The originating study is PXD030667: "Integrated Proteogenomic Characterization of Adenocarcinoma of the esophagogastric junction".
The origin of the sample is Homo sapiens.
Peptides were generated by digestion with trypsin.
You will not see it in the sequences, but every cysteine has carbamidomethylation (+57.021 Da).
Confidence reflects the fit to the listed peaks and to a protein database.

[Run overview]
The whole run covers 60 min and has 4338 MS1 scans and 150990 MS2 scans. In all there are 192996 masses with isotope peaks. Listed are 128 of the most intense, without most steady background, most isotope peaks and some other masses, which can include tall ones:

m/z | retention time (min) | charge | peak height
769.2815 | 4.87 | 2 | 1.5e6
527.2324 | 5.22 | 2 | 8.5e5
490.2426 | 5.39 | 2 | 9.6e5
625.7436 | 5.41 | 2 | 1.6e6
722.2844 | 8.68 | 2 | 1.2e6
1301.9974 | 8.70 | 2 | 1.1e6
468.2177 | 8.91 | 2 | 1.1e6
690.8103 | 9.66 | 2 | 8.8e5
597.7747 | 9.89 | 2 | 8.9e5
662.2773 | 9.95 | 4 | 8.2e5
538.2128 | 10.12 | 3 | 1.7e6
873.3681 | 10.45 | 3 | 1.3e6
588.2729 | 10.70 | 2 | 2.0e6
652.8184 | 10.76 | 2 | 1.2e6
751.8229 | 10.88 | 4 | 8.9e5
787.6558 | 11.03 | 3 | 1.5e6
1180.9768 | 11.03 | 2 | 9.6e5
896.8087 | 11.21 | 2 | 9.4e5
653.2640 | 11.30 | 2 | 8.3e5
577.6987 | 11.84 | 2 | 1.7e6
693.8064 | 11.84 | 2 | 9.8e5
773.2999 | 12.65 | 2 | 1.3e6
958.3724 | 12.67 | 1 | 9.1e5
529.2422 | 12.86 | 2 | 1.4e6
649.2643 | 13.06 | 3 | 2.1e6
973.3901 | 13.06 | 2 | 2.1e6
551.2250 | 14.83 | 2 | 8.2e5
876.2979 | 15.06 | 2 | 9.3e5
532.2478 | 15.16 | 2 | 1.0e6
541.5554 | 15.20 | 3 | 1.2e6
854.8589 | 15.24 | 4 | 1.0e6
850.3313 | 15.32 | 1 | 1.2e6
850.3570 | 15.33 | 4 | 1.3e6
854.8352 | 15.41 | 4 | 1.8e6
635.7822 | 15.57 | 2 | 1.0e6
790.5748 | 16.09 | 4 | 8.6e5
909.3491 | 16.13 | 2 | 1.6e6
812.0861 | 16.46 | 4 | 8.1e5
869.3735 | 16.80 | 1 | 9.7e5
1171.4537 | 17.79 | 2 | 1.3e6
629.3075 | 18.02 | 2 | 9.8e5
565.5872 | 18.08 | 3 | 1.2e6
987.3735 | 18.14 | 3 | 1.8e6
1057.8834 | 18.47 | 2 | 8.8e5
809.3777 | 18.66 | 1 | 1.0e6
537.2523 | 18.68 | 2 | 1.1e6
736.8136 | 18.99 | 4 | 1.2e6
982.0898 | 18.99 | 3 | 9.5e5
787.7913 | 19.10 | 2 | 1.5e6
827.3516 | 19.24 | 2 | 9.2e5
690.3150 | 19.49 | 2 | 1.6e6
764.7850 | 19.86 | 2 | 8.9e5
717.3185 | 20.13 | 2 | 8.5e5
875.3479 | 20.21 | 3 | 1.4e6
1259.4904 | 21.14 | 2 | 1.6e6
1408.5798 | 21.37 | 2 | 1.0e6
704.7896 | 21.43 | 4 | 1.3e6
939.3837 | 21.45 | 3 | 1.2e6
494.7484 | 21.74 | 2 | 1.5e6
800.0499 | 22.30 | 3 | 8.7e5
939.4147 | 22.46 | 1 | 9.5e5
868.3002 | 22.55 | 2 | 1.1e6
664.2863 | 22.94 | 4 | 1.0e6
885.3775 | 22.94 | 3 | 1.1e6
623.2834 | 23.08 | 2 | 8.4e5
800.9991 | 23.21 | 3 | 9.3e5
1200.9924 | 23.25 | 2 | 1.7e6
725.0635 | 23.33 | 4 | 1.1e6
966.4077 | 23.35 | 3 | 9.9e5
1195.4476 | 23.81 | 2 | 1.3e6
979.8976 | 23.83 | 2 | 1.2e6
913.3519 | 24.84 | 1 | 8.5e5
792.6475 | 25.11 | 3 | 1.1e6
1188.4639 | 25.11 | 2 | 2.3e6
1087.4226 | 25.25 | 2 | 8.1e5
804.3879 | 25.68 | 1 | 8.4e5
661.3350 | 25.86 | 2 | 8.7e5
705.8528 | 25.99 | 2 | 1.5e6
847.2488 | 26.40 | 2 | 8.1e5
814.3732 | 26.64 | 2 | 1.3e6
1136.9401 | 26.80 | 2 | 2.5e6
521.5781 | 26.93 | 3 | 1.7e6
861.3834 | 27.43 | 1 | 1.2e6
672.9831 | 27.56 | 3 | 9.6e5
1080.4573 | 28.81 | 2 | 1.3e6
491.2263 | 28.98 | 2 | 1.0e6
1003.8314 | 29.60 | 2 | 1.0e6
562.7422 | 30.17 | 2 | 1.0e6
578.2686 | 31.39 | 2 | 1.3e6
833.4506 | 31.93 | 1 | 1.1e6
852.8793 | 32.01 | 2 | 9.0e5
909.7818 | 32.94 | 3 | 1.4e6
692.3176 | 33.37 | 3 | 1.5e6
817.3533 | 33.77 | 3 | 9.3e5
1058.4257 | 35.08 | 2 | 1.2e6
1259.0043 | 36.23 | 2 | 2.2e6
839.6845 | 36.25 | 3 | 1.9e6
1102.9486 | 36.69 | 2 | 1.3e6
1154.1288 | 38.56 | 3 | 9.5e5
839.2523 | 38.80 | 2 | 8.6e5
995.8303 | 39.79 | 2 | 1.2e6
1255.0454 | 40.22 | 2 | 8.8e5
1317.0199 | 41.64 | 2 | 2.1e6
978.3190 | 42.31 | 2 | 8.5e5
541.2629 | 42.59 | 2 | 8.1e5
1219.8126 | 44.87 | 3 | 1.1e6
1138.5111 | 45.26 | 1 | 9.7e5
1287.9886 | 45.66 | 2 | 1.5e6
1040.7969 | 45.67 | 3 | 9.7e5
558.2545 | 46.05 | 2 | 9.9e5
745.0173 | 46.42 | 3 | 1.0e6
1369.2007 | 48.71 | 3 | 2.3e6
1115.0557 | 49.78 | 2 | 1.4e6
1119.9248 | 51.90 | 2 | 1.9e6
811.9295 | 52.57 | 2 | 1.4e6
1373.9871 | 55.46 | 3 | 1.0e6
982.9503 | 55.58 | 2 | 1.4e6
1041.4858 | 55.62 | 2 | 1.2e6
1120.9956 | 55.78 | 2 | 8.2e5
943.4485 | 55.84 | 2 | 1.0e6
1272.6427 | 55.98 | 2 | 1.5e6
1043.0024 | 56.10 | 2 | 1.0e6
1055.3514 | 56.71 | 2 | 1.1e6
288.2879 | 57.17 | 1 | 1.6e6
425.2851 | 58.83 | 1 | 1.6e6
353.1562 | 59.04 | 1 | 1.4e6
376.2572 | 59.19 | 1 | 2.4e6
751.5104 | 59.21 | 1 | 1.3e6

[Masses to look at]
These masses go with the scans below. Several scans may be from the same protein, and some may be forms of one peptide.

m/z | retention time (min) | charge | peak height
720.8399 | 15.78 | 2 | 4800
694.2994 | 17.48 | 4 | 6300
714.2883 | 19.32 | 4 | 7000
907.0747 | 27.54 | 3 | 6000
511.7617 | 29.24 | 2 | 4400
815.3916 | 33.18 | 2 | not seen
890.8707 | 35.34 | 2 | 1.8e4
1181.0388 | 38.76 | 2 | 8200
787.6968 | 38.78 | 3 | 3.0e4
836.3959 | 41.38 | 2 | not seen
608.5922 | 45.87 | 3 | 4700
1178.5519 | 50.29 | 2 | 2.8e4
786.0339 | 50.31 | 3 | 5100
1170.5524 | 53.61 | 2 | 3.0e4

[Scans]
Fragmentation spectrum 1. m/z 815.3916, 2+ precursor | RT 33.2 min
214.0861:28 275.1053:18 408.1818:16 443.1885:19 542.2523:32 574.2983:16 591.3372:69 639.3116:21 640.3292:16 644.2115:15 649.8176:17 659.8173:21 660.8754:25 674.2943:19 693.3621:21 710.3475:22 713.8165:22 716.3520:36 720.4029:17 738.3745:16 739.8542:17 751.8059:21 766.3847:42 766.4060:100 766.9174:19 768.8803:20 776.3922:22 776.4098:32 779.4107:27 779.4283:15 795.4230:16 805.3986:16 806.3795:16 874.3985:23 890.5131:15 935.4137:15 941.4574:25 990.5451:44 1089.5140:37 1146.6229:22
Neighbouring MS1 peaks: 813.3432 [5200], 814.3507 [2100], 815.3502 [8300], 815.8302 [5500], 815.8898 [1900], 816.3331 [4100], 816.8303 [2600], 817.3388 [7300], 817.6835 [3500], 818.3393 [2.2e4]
Fragment ions:
- 766.4060: precursor-H3PO4(2+)
- 591.3372: y5-H3PO4
- 990.5451: y9-H3PO4
- 776.4098: y7-H3PO4
- 542.2523: b7
- 941.4574: b11
- 874.3985: y7
- 1146.6229: y11-H3PO4
- 443.1885: b6
- 649.8176: y12-NH3(2+)
- 806.3795: precursor-H2O(2+)
- 738.3745: b9-H2O
First choice: AGGEAGVTLGQPHLS[+79.9663]R
Certainty: 90%
From: Eukaryotic translation initiation factor 2 subunit 3B (EIF2S3B, Q2VIR3) (or a close relative)

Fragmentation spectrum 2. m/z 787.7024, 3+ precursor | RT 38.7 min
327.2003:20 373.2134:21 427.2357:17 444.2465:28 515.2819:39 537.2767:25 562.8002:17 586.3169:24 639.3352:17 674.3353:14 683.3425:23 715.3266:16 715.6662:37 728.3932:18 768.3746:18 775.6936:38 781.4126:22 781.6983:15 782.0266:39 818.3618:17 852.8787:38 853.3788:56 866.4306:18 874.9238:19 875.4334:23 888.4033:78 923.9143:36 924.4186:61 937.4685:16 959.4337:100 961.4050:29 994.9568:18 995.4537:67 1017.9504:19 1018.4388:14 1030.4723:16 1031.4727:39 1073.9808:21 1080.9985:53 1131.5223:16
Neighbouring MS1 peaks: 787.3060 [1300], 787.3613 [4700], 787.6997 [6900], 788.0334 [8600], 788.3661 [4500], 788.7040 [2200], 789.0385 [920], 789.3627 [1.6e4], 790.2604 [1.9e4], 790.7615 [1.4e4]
Fragment ions:
- 959.4337: y17(2+)
- 888.4033: y15(2+)
- 924.4186: y16(2+)+i
- 853.3788: y14(2+)+i
- 1080.9985: y20(2+)
- 515.2819: b6
- 782.0266: precursor-NH3(3+)
- 852.8787: y14(2+)
- 923.9143: y16(2+)
- 444.2465: b5
- 586.3169: b7
- 875.4334: y16-H3PO4(2+)+i
- 373.2134: b4
- 874.9238: y16-H3PO4(2+)
- 768.3746: y13-H3PO4(2+)
- 728.3932: b9
- 994.9568: y18(2+)
- 639.3352: b8-H2O
- 1030.4723: y19(2+)
- 1131.5223: y21(2+)
- 781.6983: precursor-H2O(3+)
- 674.3353: y11-H3PO4(2+)
First choice: VTTAAAAAATSQDPEQHLT[+79.9663]ELR
Certainty: 55%
Alternative assignments: VTTAAAAAATS[+79.9663]QDPEQHLTELR - 25%; VTTAAAAAAT[+79.9663]SQDPEQHLTELR - 10%
From: COP9 signalosome complex subunit 7a (COPS7A, Q9UBW8)

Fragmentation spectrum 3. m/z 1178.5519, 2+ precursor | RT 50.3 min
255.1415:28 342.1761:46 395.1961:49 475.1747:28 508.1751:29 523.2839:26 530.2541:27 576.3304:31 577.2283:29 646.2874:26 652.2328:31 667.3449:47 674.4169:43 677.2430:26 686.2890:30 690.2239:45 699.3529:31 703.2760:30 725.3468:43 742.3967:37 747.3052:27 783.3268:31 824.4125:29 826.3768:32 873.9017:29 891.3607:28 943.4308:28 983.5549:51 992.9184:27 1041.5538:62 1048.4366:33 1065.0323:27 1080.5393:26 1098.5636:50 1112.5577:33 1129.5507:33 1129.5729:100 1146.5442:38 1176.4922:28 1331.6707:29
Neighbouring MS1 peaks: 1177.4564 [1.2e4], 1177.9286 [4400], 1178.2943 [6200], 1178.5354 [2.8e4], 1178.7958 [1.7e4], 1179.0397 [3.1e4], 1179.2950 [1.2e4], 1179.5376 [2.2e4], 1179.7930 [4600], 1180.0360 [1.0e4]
Fragment ions:
- 1129.5729: precursor-H3PO4(2+)
- 983.5549: y9
- 667.3449: b7-H3PO4
- 342.1761: b4-H3PO4
- 674.4169: y6
- 652.2328: b6
- 1331.6707: y12
- 255.1415: b3-H2O
- 943.4308: b18-H3PO4(2+)
- 747.3052: b7-H2O
First choice: GSKS[+79.9663]PDLLM[+15.9949]YQGPPDTAEIIK
Certainty: 85%
Alternative assignments: GS[+79.9663]KSPDLLM[+15.9949]YQGPPDTAEIIK - 5%
From: Alpha-ketoglutarate dehydrogenase component 4 (KGD4, P82909)

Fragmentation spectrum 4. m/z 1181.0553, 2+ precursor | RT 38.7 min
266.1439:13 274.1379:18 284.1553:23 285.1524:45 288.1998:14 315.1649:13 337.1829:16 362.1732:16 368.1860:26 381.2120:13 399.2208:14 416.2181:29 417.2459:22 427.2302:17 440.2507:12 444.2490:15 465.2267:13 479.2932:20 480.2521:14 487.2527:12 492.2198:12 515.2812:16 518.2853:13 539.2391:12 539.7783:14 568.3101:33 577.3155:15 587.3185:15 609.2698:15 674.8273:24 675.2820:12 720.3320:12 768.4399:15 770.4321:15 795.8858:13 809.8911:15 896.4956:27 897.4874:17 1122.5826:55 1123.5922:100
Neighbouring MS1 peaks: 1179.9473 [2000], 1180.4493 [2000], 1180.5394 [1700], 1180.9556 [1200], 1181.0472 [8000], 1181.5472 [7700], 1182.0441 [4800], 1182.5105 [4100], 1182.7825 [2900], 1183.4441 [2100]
Fragment ions:
- 1122.5826: y9
- 568.3101: b7-H2O
- 896.4956: y7
- 674.8273: y11-NH3(2+)
- 284.1553: b3-H2O
- 417.2459: y3
- 274.1379: internal TTA
- 515.2812: b6
- 768.4399: y6
- 444.2490: b5
- 288.1998: y2
- 315.1649: internal TAAA
- 518.2853: y4
- 492.2198: internal PEQH
First choice: VTTAAAAAATS[+79.9663]QDPEQHLTELR
Certainty: 65%
Alternative assignments: VTTAAAAAAT[+79.9663]SQDPEQHLTELR - 20%
From: COP9 signalosome complex subunit 7a (COPS7A, Q9UBW8)

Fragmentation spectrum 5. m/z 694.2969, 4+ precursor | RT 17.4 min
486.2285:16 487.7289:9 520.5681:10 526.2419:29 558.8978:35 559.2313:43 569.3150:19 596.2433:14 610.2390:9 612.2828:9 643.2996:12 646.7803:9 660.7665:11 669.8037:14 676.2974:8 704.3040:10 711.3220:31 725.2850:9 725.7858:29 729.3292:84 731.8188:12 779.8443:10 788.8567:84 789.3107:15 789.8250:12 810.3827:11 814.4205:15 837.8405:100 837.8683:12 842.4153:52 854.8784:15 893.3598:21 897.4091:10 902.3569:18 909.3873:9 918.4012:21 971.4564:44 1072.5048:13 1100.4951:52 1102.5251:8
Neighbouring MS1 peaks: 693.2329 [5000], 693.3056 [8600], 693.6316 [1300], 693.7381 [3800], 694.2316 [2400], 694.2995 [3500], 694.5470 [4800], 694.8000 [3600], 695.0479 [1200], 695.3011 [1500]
Fragment ions:
- 837.8405: y14(2+)
- 729.3292: b7
- 788.8567: y14-H3PO4(2+)
- 842.4153: b8
- 1100.4951: b10
- 971.4564: b9
- 559.2313: y14(3+)+i
- 558.8978: y14(3+)
- 711.3220: b7-H2O
- 893.3598: y15-H2O(2+)
- 569.3150: y4
- 902.3569: y15(2+)
- 486.2285: b9(2+)
- 789.3107: y13(2+)
- 814.4205: a8
- 669.8037: precursor-H3PO4(4+)
- 1072.5048: a10
- 660.7665: y11(2+)
- 810.3827: y7-H3PO4
- 897.4091: y8-H3PO4
- 725.2850: y12(2+)
- 610.2390: y10(2+)
- 676.2974: y12-H3PO4(2+)
First choice: ARPMEGSLEEPQETSHSGS[+79.9663]DKEHR
Certainty: 50%
Alternative assignments: ARPMEGSLEEPQETSHS[+79.9663]GSDKEHR - 25%; ARPMEGSLEEPQETS[+79.9663]HSGSDKEHR - 10%
From: Regulator of nonsense transcripts 3A (UPF3A, Q9H1J1)

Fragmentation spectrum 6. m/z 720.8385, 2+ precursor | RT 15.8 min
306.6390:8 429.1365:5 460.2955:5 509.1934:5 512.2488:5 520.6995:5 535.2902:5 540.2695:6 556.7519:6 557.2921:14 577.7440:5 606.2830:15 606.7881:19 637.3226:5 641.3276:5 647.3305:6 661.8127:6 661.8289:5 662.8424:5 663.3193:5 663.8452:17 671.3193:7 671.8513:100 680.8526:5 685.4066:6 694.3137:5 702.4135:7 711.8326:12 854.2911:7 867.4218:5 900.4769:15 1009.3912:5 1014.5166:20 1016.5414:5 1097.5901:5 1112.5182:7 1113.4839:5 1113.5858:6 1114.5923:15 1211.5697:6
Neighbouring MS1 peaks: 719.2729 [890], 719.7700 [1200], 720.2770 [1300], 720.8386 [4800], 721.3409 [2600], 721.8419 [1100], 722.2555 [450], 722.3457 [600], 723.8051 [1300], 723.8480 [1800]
Fragment ions:
- 671.8513: precursor-H3PO4(2+)
- 1014.5166: y10-H3PO4
- 606.7881: y11(2+)+i
- 606.2830: y11(2+)
- 900.4769: y9-H3PO4
- 557.2921: y11-H3PO4(2+)
- 711.8326: precursor-H2O(2+)
- 854.2911: b7
- 702.4135: y7
- 1113.5858: y11-H3PO4
- 556.7519: y10(2+)
- 1211.5697: y11
- 512.2488: b5-H3PO4
First choice: TQVNS[+79.9663]EDKGALAK
Certainty: 99%
From: Large ribosomal subunit protein eL8 (RPL7A, P62424)

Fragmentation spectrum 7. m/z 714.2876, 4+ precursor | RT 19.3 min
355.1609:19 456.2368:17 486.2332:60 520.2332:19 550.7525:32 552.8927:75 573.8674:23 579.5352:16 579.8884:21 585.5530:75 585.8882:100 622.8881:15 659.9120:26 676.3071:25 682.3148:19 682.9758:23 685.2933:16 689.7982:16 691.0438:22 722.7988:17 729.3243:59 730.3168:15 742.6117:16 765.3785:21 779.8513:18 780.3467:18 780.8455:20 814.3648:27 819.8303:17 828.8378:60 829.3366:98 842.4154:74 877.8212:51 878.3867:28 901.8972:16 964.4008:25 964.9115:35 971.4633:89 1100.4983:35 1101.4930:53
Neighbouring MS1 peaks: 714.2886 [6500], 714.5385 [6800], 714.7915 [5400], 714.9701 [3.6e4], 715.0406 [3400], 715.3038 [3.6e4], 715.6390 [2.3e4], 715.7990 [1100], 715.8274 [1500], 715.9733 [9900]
Fragment ions:
- 585.8882: y14(3+)+i
- 829.3366: y14-H3PO4(2+)+i
- 971.4633: b9
- 585.5530: y14(3+)
- 842.4154: b8
- 486.2332: b9(2+)
- 828.8378: y14-H3PO4(2+)
- 729.3243: b7
- 877.8212: y14(2+)
- 1100.4983: b10
- 550.7525: b10(2+)
- 355.1609: internal EPQ
- 456.2368: b4
- 689.7982: precursor-H3PO4(4+)
First choice: ARPMEGSLEEPQETS[+79.9663]HSGS[+79.9663]DKEHR
Certainty: 15%
Alternative assignments: ARPMEGSLEEPQETS[+79.9663]HS[+79.9663]GSDKEHR - 15%; ARPMEGSLEEPQETSHS[+79.9663]GS[+79.9663]DKEHR - 10%; ARPMEGSLEEPQET[+79.9663]S[+79.9663]HSGSDKEHR - 5%
From: Regulator of nonsense transcripts 3A (UPF3A, Q9H1J1), if the peptide is right

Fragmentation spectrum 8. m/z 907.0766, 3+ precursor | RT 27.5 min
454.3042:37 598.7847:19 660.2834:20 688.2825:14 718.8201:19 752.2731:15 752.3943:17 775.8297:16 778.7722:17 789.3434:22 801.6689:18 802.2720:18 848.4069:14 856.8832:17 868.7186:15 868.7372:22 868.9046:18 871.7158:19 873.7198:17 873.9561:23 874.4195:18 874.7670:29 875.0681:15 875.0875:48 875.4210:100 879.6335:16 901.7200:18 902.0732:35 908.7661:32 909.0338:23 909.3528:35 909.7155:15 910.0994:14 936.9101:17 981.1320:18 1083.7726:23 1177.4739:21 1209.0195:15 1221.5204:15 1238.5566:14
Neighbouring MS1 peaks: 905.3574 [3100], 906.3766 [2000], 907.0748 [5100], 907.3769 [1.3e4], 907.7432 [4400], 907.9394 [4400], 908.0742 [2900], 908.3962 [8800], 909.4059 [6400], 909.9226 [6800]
Fragment ions: -
First choice: no confident match

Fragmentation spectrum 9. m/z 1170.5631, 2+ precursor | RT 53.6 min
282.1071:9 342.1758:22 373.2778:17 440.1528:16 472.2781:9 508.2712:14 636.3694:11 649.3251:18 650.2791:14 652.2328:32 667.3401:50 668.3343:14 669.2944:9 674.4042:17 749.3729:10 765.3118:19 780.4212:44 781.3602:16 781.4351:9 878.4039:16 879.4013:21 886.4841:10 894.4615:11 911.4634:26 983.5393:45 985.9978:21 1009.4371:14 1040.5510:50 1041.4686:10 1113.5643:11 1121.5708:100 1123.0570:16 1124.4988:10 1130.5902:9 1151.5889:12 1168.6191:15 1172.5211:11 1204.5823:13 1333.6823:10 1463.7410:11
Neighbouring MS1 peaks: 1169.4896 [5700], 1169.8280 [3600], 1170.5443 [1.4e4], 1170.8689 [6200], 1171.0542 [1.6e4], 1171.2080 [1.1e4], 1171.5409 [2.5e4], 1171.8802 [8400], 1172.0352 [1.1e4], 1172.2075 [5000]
Compared with scan 3, this peptide measures about 15.98 Da lighter. Recurring here: scan 3's b6, y6 and y9.
Fragment ions:
- 1121.5708: precursor-H3PO4(2+)
- 1040.5510: y10
- 667.3401: b7-H3PO4
- 983.5393: y9
- 780.4212: b8-H3PO4
- 652.2328: b6
- 911.4634: b9-H3PO4
- 342.1758: b4-H3PO4
- 765.3118: b7
- 674.4042: y6
- 373.2778: y3
- 878.4039: b8
- 440.1528: b4
- 1168.6191: y11
- 1009.4371: b9
- 1151.5889: y11-NH3
- 886.4841: y8
First choice: GSKS[+79.9663]PDLLMYQGPPDTAEIIK
Certainty: 80%
Alternative assignments: GS[+79.9663]KSPDLLMYQGPPDTAEIIK - 20%
From: Alpha-ketoglutarate dehydrogenase component 4 (KGD4, P82909)

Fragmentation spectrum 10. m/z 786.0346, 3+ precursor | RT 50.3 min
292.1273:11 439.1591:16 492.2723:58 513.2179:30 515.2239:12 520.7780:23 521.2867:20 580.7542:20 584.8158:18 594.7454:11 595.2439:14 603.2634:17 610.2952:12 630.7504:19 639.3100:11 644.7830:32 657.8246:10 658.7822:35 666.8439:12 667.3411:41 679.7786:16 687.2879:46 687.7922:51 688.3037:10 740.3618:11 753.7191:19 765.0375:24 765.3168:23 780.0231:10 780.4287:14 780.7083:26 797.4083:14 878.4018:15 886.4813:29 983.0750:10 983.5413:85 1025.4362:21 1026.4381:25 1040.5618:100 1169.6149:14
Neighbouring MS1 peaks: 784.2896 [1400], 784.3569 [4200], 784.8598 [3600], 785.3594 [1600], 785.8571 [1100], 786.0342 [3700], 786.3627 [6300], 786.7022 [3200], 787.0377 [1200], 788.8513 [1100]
Fragment ions:
- 1040.5618: y10
- 983.5413: y9
- 492.2723: y9(2+)
- 687.7922: b12(2+)+i
- 687.2879: b12(2+)
- 667.3411: b7-H3PO4
- 658.7822: b11(2+)
- 513.2179: b9(2+)
- 886.4813: y8
- 1026.4381: b9+i
- 520.7780: y10(2+)
- 765.3168: b7
- 1025.4362: b9
- 584.8158: y11(2+)
- 878.4018: b8
- 780.4287: b8-H3PO4
- 595.2439: b10(2+)+i
- 594.7454: b10(2+)
- 292.1273: internal YQ
- 657.8246: y12-NH3(2+)
First choice: GSKS[+79.9663]PDLLM[+15.9949]YQGPPDTAEIIK
Certainty: 75%
Alternative assignments: GS[+79.9663]KSPDLLM[+15.9949]YQGPPDTAEIIK - 15%
From: Alpha-ketoglutarate dehydrogenase component 4 (KGD4, P82909)

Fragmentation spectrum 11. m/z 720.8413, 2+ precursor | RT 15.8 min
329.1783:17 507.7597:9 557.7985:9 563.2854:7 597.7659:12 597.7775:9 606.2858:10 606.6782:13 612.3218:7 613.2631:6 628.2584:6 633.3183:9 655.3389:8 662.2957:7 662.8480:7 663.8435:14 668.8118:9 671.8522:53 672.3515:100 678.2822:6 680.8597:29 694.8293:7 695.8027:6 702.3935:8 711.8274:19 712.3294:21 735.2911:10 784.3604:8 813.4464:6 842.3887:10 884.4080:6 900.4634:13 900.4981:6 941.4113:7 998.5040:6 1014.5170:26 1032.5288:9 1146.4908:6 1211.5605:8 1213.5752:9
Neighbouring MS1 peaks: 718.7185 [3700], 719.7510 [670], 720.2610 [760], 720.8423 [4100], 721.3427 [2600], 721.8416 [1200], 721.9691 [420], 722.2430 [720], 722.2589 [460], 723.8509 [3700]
Fragment ions:
- 671.8522: precursor-H3PO4(2+)
- 1014.5170: y10-H3PO4
- 712.3294: precursor-NH3(2+)
- 711.8274: precursor-H2O(2+)
- 329.1783: b3
- 900.4634: y9-H3PO4
- 606.2858: y11(2+)
- 597.7775: y11-NH3(2+)
- 507.7597: y10-H3PO4(2+)
- 1211.5605: y11
- 563.2854: b11-H3PO4(2+)
- 813.4464: y8-H2O
- 884.4080: b8-H3PO4
First choice: TQVNS[+79.9663]EDKGALAK
Certainty: 85%
From: Large ribosomal subunit protein eL8 (RPL7A, P62424)

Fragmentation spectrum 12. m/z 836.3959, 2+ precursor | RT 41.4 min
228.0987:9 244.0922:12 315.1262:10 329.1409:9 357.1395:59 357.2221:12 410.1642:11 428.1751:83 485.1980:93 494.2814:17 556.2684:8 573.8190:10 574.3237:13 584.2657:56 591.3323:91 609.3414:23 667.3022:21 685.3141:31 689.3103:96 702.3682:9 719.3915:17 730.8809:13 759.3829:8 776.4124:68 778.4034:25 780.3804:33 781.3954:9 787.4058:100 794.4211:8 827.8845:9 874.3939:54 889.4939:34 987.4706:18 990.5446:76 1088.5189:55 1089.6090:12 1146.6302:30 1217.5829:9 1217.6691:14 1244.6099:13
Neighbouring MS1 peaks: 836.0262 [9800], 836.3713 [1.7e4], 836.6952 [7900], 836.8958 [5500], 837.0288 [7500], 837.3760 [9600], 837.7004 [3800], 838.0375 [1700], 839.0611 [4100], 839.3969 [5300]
Compared with scan 1, this peptide measures about 42.01 Da heavier. Recurring here: that scan's y7. Moved by the same mass: scan 1's b6 to 485.1980, b7 to 584.2657.
Fragment ions:
- 787.4058: precursor-H3PO4(2+)
- 689.3103: y5
- 485.1980: b6
- 591.3323: y5-H3PO4
- 428.1751: b5
- 990.5446: y9-H3PO4
- 776.4124: y7-H3PO4
- 357.1395: b4
- 584.2657: b7
- 1088.5189: y9
- 874.3939: y7
- 889.4939: y8-H3PO4
- 780.3804: b9-H2O
- 685.3141: b8
- 1146.6302: y11-H3PO4
- 609.3414: y12-H3PO4(2+)
- 667.3022: b8-H2O
- 987.4706: y8
- 719.3915: y6-H3PO4
- 494.2814: y4-H3PO4
- 1217.6691: y12-H3PO4
- 730.8809: y15-H3PO4(2+)
- 574.3237: y11-H3PO4(2+)+i
- 1244.6099: y11
- 244.0922: internal GGE
- 1089.6090: y10-H3PO4
- 357.2221: y3-H3PO4
- 410.1642: b5-H2O
- 315.1262: internal GGEA
- 573.8190: y11-H3PO4(2+)
- 1217.5829: b13
- 827.8845: precursor-NH3(2+)
- 702.3682: y14-H3PO4(2+)
- 228.0987: b3
- 556.2684: a7
First choice: [+42.0106]-AGGEAGVTLGQPHLS[+79.9663]R
Certainty: 99%
From: Eukaryotic translation initiation factor 2 subunit 3B (EIF2S3B, Q2VIR3) (or a close relative)

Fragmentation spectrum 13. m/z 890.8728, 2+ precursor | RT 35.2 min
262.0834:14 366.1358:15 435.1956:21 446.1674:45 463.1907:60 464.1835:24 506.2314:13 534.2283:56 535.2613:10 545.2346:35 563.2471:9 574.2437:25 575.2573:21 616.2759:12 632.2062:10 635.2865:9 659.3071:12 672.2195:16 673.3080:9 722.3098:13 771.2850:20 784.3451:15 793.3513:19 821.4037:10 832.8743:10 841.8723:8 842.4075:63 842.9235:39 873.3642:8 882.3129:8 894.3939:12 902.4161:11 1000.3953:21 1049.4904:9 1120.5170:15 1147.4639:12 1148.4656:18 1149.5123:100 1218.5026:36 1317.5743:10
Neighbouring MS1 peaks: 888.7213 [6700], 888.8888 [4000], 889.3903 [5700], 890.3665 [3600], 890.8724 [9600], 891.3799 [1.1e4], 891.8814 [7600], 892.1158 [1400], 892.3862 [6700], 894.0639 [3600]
Fragment ions:
- 446.1674: b4-H2O
- 1218.5026: y10
- 545.2346: b5-H2O
- 574.2437: y9(2+)
- 464.1835: b4
- 1000.3953: y8
- 771.2850: y6
- 672.2195: y5
- 1120.5170: y10-H3PO4
- 262.0834: b2
- 1147.4639: y9
- 616.2759: b6-H2O
- 902.4161: y8-H3PO4
- 1317.5743: y11
- 1049.4904: y9-H3PO4
- 673.3080: y6-H3PO4
- 563.2471: b5
- 841.8723: precursor-H3PO4(2+)
- 882.3129: y7-NH3
First choice: TCTTVAFTQVNS[+79.9663]EDK
Certainty: 99%
From: Large ribosomal subunit protein eL8 (RPL7A, P62424)

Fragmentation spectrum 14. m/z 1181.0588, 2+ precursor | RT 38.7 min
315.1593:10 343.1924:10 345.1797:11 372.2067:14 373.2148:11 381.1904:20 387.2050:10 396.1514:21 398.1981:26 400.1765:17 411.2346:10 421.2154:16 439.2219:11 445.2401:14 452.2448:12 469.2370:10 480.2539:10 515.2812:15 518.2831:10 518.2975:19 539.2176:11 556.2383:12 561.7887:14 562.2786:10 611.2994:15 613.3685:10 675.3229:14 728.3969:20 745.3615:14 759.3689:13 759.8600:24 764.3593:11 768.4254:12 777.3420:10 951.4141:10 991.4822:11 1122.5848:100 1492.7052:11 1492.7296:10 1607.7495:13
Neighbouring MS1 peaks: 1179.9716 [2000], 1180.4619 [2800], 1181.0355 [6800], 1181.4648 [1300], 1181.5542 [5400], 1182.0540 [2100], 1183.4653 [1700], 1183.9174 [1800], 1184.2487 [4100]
Fragment ions:
- 1122.5848: y9
- 728.3969: b9
- 518.2975: y4
- 515.2812: b6
- 768.4254: y6
- 345.1797: internal TTAA
- 373.2148: b4
- 480.2539: internal QHLT
- 613.3685: y5-H2O
First choice: VTTAAAAAATS[+79.9663]QDPEQHLTELR
Certainty: 70%
Alternative assignments: VTTAAAAAAT[+79.9663]SQDPEQHLTELR - 20%
From: COP9 signalosome complex subunit 7a (COPS7A, Q9UBW8)

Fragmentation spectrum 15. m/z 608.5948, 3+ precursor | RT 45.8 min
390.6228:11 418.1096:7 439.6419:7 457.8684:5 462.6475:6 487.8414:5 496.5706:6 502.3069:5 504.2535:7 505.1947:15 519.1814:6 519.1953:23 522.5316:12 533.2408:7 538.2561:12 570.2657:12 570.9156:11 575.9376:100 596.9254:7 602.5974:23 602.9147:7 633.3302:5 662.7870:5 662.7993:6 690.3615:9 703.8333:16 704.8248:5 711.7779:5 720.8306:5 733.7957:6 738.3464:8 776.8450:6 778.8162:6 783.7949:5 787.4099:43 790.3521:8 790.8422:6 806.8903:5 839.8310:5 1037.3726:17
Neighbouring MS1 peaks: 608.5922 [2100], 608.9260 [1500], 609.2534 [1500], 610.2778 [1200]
Fragment ions:
- 575.9376: precursor-H3PO4(3+)
- 787.4099: y7
- 519.1953: b9(2+)
- 602.5974: precursor-H2O(3+)
- 1037.3726: b9
- 690.3615: y6
- 790.3521: b15-H3PO4(2+)
- 602.9147: precursor-NH3(3+)
- 462.6475: b8(2+)
- 502.3069: y4
- 633.3302: y5
First choice: AHS[+79.9663]PVQS[+79.9663]GLPGMQNLK
Certainty: 90%
From: Isoform A of Serine/threonine-protein kinase 24 (STK24, Q9Y6E0-2)

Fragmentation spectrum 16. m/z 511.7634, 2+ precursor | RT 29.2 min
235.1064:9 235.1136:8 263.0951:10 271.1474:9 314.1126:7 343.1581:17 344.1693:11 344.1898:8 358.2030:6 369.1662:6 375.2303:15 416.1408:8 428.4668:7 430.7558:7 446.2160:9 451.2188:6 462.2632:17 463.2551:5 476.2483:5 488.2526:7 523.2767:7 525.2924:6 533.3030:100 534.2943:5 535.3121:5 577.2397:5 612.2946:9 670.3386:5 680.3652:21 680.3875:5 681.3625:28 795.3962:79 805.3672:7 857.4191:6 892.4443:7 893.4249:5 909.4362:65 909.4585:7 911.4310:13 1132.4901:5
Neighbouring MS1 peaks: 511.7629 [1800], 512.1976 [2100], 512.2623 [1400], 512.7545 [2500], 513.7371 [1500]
Fragment ions:
- 533.3030: y5
- 795.3962: y7
- 909.4362: y8
- 680.3652: y6
- 462.2632: y4
- 343.1581: b3
- 375.2303: y3
- 446.2160: y8-H2O(2+)
- 358.2030: y3-NH3
First choice: LNDFASTVR
Certainty: 99%
From: Cytochrome c oxidase subunit 5A, mitochondrial (COX5A, P20674)

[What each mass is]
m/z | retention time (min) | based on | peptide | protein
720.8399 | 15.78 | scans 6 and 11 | TQVNS[+79.9663]EDKGALAK | RPL7A
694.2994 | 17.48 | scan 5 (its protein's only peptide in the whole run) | ARPMEGSLEEPQETSHSGS[+79.9663]DKEHR (site uncertain) | UPF3A (rests on one peptide)
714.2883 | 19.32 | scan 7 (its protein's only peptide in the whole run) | ARPMEGSLEEPQETS[+79.9663]HSGS[+79.9663]DKEHR (only a guess) | UPF3A, if the peptide is right (rests on one peptide)
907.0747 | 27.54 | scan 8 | unknown | -
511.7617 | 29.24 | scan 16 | LNDFASTVR | COX5A
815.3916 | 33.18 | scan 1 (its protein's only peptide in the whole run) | AGGEAGVTLGQPHLS[+79.9663]R | EIF2S3B (or a close relative) (rests on one peptide)
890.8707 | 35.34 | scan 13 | TCTTVAFTQVNS[+79.9663]EDK | RPL7A
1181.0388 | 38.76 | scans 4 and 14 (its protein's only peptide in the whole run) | VTTAAAAAATS[+79.9663]QDPEQHLTELR (site uncertain) | COPS7A (rests on one peptide)
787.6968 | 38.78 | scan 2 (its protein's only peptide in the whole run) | VTTAAAAAATSQDPEQHLT[+79.9663]ELR (site uncertain) | COPS7A (rests on one peptide)
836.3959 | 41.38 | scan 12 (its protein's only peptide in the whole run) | [+42.0106]-AGGEAGVTLGQPHLS[+79.9663]R | EIF2S3B (or a close relative) (rests on one peptide)
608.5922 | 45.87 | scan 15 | AHS[+79.9663]PVQS[+79.9663]GLPGMQNLK | STK24
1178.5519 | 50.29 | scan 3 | GSKS[+79.9663]PDLLM[+15.9949]YQGPPDTAEIIK (site uncertain) | KGD4
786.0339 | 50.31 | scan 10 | GSKS[+79.9663]PDLLM[+15.9949]YQGPPDTAEIIK (site uncertain) | KGD4
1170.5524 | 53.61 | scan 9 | GSKS[+79.9663]PDLLMYQGPPDTAEIIK (site uncertain) | KGD4

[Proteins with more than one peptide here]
- Scans 6, 11 and 13: 2 peptides of Large ribosomal subunit protein eL8 (RPL7A, P62424). These scans cover residues 198-217 of its 266 residues.